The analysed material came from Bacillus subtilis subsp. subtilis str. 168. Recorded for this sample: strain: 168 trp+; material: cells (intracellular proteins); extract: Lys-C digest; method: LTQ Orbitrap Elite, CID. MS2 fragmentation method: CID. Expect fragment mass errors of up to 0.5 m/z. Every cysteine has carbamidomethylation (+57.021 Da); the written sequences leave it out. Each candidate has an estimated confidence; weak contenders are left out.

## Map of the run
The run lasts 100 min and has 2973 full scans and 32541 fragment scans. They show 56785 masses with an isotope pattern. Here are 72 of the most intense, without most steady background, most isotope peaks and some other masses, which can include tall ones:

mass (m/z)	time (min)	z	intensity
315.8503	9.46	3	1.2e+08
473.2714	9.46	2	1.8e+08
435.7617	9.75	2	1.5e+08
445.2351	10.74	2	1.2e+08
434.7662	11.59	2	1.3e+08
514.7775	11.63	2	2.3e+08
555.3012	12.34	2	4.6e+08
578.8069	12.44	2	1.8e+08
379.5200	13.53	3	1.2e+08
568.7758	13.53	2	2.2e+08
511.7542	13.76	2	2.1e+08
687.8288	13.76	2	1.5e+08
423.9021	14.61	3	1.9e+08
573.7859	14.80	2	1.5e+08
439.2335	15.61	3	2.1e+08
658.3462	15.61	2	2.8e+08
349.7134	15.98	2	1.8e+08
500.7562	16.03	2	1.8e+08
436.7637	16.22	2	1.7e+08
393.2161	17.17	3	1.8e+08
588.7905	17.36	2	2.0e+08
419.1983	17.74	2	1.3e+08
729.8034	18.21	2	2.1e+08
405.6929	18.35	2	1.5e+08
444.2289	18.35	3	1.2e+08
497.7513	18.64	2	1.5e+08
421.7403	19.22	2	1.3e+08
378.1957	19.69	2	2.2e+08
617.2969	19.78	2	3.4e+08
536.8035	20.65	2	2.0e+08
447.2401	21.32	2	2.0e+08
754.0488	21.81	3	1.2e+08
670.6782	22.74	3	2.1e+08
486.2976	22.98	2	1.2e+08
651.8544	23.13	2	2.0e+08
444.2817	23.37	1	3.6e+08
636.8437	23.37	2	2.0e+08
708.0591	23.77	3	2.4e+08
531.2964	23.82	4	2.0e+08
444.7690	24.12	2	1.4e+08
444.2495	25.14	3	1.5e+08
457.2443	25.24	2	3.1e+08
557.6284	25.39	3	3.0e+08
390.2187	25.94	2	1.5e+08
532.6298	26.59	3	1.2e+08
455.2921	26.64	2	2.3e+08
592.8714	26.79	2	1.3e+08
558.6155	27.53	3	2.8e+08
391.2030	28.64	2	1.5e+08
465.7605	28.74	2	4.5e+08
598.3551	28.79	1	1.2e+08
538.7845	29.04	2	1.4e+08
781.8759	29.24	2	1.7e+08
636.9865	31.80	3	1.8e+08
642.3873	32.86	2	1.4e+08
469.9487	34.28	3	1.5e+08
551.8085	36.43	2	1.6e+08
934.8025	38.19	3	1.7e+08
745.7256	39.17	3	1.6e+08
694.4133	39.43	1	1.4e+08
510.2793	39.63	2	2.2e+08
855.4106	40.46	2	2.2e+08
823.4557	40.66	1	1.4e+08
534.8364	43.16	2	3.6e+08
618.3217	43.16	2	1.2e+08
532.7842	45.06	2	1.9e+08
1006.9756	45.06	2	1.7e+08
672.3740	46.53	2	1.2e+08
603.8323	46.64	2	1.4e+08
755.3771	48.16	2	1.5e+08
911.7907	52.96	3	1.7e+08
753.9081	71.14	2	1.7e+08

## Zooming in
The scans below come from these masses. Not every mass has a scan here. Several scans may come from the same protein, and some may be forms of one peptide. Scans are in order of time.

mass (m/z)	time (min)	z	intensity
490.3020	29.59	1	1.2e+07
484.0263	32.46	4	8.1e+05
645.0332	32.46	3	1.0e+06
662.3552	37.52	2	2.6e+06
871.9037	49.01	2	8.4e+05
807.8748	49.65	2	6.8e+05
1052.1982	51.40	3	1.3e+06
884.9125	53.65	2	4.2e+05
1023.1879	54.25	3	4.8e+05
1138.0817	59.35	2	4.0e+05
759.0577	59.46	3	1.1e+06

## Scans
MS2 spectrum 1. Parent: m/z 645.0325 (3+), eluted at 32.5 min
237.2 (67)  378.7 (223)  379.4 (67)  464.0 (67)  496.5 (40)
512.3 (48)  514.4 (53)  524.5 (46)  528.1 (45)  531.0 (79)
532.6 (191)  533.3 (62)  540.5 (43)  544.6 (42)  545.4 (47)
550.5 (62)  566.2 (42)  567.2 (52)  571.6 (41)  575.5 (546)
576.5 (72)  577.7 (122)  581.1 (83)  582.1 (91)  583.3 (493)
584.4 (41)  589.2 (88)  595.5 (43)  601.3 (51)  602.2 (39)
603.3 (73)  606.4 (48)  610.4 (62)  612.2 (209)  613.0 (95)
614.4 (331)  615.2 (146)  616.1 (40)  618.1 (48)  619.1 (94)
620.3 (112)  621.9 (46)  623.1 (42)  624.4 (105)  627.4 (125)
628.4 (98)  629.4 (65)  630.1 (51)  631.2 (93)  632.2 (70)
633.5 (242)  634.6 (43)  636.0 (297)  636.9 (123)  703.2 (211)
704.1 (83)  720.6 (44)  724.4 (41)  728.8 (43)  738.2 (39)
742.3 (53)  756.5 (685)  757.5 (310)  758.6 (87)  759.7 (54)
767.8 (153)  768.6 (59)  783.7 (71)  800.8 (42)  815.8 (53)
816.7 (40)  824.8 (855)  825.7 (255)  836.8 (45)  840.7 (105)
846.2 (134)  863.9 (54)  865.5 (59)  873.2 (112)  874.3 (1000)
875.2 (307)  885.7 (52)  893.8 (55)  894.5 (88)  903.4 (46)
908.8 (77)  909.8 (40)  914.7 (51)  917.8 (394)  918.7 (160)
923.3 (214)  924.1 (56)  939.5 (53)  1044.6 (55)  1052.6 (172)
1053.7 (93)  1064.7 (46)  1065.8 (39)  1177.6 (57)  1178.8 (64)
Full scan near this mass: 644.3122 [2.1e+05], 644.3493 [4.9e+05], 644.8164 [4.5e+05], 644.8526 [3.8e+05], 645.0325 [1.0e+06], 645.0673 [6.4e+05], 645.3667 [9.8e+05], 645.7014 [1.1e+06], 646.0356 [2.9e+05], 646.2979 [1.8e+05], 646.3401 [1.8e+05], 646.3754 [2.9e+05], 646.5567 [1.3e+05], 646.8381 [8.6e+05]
Top candidate: VSVNEELVHGIPGSRVLK
Reliability: very strong
Annotation: 756.5 is y7; 378.7 is y7(2+); 582.1 is y11(2+); 703.2 is y13(2+); 767.8 is y14(2+); 824.8 is y15(2+); 874.3 is y16(2+); 583.3 is y16(3+); 917.8 is y17(2+); 612.2 is y17(3+); 1177.6 is b11; 589.2 is b11(2+); 532.6 is y10(2+) or b10(2+); 757.5 is y7 13C

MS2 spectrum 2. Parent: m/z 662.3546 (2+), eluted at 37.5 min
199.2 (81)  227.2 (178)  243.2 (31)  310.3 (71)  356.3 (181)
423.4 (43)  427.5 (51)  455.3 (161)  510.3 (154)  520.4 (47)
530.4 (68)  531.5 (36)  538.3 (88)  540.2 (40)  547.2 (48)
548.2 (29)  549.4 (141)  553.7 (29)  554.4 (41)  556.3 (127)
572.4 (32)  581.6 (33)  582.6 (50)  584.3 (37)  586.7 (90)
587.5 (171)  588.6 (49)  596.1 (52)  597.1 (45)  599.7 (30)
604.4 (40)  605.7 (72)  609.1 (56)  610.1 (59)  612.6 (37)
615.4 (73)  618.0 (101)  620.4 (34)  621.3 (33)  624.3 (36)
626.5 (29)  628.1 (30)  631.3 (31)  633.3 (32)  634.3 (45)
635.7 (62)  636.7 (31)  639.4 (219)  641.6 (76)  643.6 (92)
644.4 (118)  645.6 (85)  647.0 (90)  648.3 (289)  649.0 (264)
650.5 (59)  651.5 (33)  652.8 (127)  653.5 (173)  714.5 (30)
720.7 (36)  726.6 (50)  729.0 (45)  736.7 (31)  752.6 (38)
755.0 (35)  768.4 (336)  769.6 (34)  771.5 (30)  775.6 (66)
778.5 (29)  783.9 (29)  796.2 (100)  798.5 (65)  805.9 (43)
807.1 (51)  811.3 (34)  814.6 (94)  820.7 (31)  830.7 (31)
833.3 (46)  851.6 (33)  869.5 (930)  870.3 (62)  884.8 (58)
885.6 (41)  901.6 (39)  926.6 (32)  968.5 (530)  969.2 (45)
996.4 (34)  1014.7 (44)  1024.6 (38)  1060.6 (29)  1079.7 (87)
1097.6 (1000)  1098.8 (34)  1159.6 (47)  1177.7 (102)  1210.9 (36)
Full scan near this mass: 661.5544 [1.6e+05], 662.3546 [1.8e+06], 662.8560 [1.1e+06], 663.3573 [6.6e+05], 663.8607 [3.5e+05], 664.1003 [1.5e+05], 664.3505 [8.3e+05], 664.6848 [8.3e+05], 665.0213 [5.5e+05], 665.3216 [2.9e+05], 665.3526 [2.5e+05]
Top candidate: LLEVTEESLYK
Reliability: very strong
Annotation: 310.3 is y2; 423.4 is y3; 510.3 is y4; 639.4 is y5; 768.4 is y6; 869.5 is y7; 968.5 is y8; 1097.6 is y9; 549.4 is y9(2+); 227.2 is b2; 356.3 is b3; 455.3 is b4; 556.3 is b5; 814.6 is b7; 901.6 is b8; 1014.7 is b9; 1177.7 is b10; 851.6 is y7-H2O; 1159.6 is b10-H2O; 199.2 is a2; 653.5 is precursor-H2O(2+); 769.6 is y6 13C

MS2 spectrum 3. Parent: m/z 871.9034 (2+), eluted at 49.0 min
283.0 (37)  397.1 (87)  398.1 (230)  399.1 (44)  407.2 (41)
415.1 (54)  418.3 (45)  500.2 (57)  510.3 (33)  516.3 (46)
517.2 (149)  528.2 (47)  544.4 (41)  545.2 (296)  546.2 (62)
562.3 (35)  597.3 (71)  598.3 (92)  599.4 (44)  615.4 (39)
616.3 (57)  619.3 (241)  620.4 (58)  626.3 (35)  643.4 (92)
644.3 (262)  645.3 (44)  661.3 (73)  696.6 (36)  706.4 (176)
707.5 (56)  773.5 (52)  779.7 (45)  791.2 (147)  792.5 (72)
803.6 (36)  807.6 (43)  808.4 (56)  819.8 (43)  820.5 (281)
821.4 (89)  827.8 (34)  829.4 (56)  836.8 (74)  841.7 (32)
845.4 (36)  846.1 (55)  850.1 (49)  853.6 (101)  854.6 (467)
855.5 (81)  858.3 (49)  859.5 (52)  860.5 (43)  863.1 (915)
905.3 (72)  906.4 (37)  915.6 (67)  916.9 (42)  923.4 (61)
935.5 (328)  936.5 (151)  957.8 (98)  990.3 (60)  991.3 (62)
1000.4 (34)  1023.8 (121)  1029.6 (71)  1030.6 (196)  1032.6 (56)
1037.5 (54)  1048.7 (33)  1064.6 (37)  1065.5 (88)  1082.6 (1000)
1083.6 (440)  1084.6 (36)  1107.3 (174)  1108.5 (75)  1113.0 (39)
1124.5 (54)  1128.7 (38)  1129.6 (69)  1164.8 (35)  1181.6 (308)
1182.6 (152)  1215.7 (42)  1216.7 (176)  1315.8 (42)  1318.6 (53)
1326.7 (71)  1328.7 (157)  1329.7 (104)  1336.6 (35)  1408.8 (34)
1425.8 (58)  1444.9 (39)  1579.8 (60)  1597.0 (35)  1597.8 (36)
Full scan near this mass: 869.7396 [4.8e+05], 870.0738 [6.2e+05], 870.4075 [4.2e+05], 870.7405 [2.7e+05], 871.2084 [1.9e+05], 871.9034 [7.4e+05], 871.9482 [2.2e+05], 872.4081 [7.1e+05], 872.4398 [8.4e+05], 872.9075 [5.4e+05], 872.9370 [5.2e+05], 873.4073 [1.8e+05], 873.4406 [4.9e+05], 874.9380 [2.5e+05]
Top candidate: QGNDFVFDNSPDFLK
Reliability: very strong
Annotation: 407.2 is y3; 619.3 is y5; 706.4 is y6; 820.5 is y7; 935.5 is y8; 1082.6 is y9; 1181.6 is y10; 1328.7 is y11; 415.1 is b4; 562.3 is b5; 661.3 is b6; 808.4 is b7; 923.4 is b8; 1037.5 is b9; 1124.5 is b10; 1336.6 is b12; 1065.5 is y9-NH3; 283.0 is b3-NH3; 397.1 is b4-H2O; 398.1 is b4-NH3; 545.2 is b5-NH3; 643.4 is b6-H2O; 644.3 is b6-NH3; 1318.6 is b12-H2O; 863.1 is precursor-H2O(2+); 399.1 is b4-NH3 13C; 546.2 is b5-NH3 13C; 620.4 is y5 13C; 645.3 is b6-NH3 13C; 707.5 is y6 13C; 821.4 is y7 13C; 936.5 is y8 13C; 1083.6 is y9 13C; 1182.6 is y10 13C; 1329.7 is y11 13C

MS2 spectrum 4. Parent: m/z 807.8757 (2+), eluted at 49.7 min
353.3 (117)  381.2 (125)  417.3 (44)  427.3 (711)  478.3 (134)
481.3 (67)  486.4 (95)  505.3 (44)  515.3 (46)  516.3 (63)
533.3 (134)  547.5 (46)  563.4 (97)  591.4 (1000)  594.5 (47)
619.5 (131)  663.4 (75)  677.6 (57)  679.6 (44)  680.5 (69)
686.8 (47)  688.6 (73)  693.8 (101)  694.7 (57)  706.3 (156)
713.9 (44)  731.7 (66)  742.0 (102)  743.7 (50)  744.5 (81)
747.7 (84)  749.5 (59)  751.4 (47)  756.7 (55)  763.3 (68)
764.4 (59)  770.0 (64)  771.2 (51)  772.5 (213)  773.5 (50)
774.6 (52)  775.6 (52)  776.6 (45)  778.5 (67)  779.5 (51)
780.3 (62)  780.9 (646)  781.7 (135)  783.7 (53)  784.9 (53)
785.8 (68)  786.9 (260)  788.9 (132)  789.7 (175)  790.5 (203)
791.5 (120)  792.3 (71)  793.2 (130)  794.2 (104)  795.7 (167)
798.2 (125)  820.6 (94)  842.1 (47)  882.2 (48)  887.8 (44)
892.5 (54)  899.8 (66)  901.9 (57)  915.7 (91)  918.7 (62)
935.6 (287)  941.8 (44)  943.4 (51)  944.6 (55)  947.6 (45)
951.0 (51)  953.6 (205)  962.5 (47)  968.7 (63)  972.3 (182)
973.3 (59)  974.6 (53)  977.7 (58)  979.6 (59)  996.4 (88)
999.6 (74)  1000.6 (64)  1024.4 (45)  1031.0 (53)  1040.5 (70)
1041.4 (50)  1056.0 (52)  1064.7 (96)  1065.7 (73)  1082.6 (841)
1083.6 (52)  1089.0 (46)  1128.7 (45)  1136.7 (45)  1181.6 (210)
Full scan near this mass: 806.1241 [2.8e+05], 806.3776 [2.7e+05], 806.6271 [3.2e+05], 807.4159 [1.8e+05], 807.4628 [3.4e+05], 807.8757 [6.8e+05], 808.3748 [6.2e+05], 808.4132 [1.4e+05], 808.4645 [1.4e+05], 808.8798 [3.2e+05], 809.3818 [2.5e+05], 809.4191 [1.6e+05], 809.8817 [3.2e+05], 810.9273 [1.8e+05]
Compared with scan 3, the neutral mass is about 128.06 Da lighter. Shared peaks include scan 3's y5, y6, y7, y8, y9 and y10. Shifted by that mass: that scan's b6 to 533.3 (b5 here), b7 to 680.5 (b6 here), b10 to 996.4 (b9 here).
Top candidate: GNDFVFDNSPDFLK
Reliability: very strong
Annotation: 619.5 is y5; 706.3 is y6; 820.6 is y7; 935.6 is y8; 1082.6 is y9; 1181.6 is y10; 591.4 is y10(2+); 533.3 is b5; 680.5 is b6; 996.4 is b9; 1064.7 is y9-H2O; 417.3 is b4-NH3; 515.3 is b5-H2O; 516.3 is b5-NH3; 663.4 is b6-NH3; 778.5 is b7-NH3; 892.5 is b8-NH3; 1065.7 is y9-H2O 13C; 1083.6 is y9 13C

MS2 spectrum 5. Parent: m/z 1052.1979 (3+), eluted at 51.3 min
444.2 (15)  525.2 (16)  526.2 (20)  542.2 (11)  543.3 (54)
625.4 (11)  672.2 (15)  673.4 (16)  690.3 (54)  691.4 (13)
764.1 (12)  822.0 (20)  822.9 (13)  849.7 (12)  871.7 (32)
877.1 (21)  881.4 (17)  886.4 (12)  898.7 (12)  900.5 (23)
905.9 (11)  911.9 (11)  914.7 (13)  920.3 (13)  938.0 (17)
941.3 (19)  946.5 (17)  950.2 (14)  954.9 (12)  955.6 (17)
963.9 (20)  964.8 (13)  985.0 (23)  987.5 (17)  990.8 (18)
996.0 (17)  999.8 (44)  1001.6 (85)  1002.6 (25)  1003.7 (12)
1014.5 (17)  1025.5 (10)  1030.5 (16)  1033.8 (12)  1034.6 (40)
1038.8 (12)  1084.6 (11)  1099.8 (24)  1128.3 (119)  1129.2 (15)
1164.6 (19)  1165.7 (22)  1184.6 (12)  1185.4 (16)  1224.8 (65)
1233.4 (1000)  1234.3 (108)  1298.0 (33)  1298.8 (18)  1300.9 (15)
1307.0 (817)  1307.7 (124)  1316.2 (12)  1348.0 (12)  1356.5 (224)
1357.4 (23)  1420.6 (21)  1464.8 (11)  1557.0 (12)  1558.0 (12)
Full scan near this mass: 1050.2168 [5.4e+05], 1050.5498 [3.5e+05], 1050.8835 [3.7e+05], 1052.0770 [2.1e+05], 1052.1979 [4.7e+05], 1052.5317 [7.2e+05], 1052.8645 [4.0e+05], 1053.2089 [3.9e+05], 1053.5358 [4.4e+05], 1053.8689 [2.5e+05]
Top candidate: SDLQVFPIGLGTNAVGGHNLYPNLNEETGK
Reliability: strong
Annotation: 1001.6 is y9; 822.0 is y15(2+); 963.9 is y18(2+); 1099.8 is y21(2+); 1128.3 is y22(2+); 1233.4 is y24(2+); 1307.0 is y25(2+); 1356.5 is y26(2+); 1420.6 is y27(2+); 985.0 is y28(3+); 543.3 is b5; 690.3 is b6; 900.5 is b8; 691.4 is b6 13C; 1002.6 is y9 13C

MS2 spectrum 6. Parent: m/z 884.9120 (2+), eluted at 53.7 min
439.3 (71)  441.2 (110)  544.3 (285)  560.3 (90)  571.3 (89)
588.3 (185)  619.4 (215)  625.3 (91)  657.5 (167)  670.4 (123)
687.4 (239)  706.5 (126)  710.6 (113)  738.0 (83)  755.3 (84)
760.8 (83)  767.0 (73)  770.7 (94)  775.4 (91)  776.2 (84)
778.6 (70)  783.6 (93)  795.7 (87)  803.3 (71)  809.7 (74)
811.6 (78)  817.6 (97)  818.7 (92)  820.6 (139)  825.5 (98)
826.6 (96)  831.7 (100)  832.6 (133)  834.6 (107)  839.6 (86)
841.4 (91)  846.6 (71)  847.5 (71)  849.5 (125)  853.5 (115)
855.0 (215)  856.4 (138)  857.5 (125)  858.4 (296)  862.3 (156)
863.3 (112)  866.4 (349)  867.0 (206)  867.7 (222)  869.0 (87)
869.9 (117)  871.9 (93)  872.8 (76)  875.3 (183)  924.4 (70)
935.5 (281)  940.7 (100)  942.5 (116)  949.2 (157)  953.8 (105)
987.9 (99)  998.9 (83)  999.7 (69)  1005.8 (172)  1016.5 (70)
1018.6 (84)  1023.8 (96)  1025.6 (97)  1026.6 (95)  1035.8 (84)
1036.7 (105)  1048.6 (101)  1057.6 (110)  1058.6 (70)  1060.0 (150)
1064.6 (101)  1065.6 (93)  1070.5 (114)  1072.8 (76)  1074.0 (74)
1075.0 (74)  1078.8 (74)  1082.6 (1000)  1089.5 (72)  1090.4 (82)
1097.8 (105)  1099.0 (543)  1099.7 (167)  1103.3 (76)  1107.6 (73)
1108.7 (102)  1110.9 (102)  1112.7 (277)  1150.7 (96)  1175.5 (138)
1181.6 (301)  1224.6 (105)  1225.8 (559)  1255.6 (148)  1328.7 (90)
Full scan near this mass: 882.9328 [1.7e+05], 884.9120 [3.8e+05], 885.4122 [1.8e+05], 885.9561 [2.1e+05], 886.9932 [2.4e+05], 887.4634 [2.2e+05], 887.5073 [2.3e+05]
Against scan 3, this peptide measures about 26.02 Da heavier. Shared peaks include scan 3's y5, y6, y7, y8, y9, y10 and y11. Moved by the same mass: that scan's b4 to 441.2, b5 to 588.3, b6 to 687.4.
Top candidate: (+26)-QGNDFVFDNSPDFLK
Reliability: strong
Annotation: 619.4 is y5; 706.5 is y6; 820.6 is y7; 935.5 is y8; 1082.6 is y9; 1181.6 is y10; 1328.7 is y11; 441.2 is b4; 588.3 is b5; 687.4 is b6; 1064.6 is y9-H2O; 571.3 is b5-NH3; 670.4 is b6-NH3; 560.3 is a5

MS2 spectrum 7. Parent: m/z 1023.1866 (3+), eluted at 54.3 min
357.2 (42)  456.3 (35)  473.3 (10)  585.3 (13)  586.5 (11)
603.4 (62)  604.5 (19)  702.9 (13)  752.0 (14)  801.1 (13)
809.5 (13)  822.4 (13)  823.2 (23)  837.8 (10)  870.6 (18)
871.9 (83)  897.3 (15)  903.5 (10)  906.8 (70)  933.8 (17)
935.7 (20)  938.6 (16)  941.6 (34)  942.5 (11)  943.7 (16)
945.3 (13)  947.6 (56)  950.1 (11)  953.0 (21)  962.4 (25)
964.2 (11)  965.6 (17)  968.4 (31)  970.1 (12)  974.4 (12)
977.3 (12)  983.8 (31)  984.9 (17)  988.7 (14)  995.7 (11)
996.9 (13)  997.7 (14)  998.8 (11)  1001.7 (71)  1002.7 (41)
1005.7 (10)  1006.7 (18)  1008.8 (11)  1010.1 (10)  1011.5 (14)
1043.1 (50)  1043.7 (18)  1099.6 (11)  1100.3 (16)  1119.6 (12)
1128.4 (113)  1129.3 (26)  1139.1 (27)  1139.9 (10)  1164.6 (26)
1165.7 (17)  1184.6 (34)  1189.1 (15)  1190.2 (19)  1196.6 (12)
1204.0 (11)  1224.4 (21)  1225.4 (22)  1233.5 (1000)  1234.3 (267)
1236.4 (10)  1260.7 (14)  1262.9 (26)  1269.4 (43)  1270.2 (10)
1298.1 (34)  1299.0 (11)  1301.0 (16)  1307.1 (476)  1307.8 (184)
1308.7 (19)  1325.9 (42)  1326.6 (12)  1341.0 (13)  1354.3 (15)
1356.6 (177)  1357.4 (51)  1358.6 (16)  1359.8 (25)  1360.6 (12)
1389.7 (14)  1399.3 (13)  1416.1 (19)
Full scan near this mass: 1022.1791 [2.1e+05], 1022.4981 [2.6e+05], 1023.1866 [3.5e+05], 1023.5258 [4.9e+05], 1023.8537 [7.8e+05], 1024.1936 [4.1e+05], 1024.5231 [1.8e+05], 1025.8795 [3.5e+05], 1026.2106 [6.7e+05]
Relative to scan 5, this peptide measures about 87.03 Da lighter. The peaks in common include that scan's y9, y22(2+), y24(2+), y25(2+) and y26(2+). Moved by the same mass: scan 5's b5 to 456.3 (b4 here), b6 to 603.4 (b5 here).
Top candidate: DLQVFPIGLGTNAVGGHNLYPNLNEETGK
Reliability: very strong
Annotation: 1001.7 is y9; 1164.6 is y10; 1043.1 is y20(2+); 1128.4 is y22(2+); 1184.6 is y23(2+); 1233.5 is y24(2+); 1307.1 is y25(2+); 1356.6 is y26(2+); 357.2 is b3; 456.3 is b4; 603.4 is b5; 983.8 is b9; 871.9 is y16(2+) or y25(3+); 604.5 is b5 13C; 984.9 is b9 13C; 1002.7 is y9 13C; 1165.7 is y10 13C

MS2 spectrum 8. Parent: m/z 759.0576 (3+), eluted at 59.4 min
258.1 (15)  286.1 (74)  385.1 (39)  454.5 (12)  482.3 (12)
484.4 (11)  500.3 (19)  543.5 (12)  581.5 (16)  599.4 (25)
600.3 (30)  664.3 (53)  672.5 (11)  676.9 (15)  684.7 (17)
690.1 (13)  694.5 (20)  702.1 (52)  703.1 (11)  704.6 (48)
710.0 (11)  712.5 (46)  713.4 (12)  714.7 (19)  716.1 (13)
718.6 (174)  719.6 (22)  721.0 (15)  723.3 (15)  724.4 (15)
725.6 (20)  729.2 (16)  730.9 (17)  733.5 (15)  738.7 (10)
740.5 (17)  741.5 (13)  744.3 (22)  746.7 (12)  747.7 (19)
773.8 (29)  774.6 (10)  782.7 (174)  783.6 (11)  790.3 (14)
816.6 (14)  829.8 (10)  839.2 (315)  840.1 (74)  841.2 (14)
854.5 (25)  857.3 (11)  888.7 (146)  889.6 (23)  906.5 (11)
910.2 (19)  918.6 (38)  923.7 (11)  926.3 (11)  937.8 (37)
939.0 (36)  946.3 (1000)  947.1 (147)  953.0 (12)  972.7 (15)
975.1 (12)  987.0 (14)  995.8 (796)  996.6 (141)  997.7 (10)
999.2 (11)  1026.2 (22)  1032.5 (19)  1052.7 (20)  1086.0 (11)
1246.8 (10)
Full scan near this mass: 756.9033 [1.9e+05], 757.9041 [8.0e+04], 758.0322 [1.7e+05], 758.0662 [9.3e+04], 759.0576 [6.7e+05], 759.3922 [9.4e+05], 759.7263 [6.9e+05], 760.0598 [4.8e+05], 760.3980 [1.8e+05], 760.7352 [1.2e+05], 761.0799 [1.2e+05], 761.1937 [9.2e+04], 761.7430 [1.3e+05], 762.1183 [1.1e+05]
Top candidate: DGLVDVLQGEYNLLNREAEK
Reliability: very strong
Annotation: 718.6 is y12(2+); 782.7 is y13(2+); 839.2 is y14(2+); 888.7 is y15(2+); 946.3 is y16(2+); 995.8 is y17(2+); 664.3 is y17(3+); 286.1 is b3; 385.1 is b4; 599.4 is b6; 712.5 is b7; 713.4 is b7 13C

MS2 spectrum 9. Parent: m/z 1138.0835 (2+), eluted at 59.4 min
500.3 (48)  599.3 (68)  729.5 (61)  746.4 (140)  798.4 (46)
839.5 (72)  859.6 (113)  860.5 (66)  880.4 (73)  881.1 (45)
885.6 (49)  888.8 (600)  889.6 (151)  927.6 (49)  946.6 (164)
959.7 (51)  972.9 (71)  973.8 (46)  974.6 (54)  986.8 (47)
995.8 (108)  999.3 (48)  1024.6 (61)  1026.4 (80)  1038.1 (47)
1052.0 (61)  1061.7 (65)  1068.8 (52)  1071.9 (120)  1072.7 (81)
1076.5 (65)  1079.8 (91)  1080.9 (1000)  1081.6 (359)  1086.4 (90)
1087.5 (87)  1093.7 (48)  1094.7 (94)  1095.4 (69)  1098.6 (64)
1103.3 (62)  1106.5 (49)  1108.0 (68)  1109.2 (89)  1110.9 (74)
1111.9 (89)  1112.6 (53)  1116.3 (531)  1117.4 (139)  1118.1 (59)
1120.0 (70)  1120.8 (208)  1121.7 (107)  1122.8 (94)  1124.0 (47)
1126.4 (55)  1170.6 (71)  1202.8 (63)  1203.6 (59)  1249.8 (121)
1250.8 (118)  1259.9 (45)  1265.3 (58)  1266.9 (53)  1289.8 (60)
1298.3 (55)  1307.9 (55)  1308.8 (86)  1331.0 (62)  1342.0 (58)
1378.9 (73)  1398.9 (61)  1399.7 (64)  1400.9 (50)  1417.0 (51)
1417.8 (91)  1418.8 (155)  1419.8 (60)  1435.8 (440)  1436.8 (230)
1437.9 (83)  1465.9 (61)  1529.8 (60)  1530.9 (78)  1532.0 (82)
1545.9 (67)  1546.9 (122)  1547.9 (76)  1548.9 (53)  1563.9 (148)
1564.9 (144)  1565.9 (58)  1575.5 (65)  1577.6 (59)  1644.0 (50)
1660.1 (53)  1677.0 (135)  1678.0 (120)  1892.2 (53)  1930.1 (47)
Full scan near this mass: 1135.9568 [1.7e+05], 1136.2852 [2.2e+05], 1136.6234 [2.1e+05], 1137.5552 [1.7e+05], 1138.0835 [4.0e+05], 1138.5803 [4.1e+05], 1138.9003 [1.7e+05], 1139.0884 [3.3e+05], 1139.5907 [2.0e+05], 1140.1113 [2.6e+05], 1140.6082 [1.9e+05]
Same neutral mass as scan 8, in a different charge state and at about the same time. The peaks in common include scan 8's b6, y15(2+) and y17(2+).
Top candidate: DGLVDVLQGEYNLLNREAEK
Reliability: very strong
Annotation: 746.4 is y6; 859.6 is y7; 1249.8 is y10; 1378.9 is y11; 1435.8 is y12; 1563.9 is y13; 1677.0 is y14; 888.8 is y15(2+); 995.8 is y17(2+); 1080.9 is y19(2+); 500.3 is b5; 599.3 is b6; 1529.8 is b14; 1644.0 is b15; 729.5 is y6-NH3; 1068.8 is y9-H2O; 1417.8 is y12-H2O; 1418.8 is y12-NH3; 1545.9 is y13-H2O; 1546.9 is y13-NH3; 1398.9 is b13-H2O; 1399.7 is b13-NH3; 860.5 is y7 13C; 1250.8 is y10 13C; 1400.9 is b13-NH3 13C; 1419.8 is y12-NH3 13C; 1436.8 is y12 13C; 1547.9 is y13-NH3 13C; 1564.9 is y13 13C; 1678.0 is y14 13C

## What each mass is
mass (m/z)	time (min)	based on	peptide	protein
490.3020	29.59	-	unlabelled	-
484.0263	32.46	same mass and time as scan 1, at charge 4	VSVNEELVHGIPGSRVLK	map
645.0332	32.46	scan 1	VSVNEELVHGIPGSRVLK	map
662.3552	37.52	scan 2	LLEVTEESLYK	map
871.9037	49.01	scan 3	QGNDFVFDNSPDFLK	iolS
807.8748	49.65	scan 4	GNDFVFDNSPDFLK	iolS
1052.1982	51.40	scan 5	SDLQVFPIGLGTNAVGGHNLYPNLNEETGK	iolS
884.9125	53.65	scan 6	(+26)-QGNDFVFDNSPDFLK	iolS
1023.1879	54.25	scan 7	DLQVFPIGLGTNAVGGHNLYPNLNEETGK	iolS
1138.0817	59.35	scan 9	DGLVDVLQGEYNLLNREAEK	iolS
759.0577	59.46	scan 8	DGLVDVLQGEYNLLNREAEK	iolS

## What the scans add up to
- Scans 1 and 2: 2 peptides of Methionine aminopeptidase 1 (map, P19994). These scans cover residues 69-86 and 122-132 of its 248 residues.
- Scans 3, 4, 5, 6, 7, 8 and 9: 5 peptides of Aldo-keto reductase IolS (iolS, P46336). These scans cover residues 9-38, 90-104 and 168-187 of its 310 residues.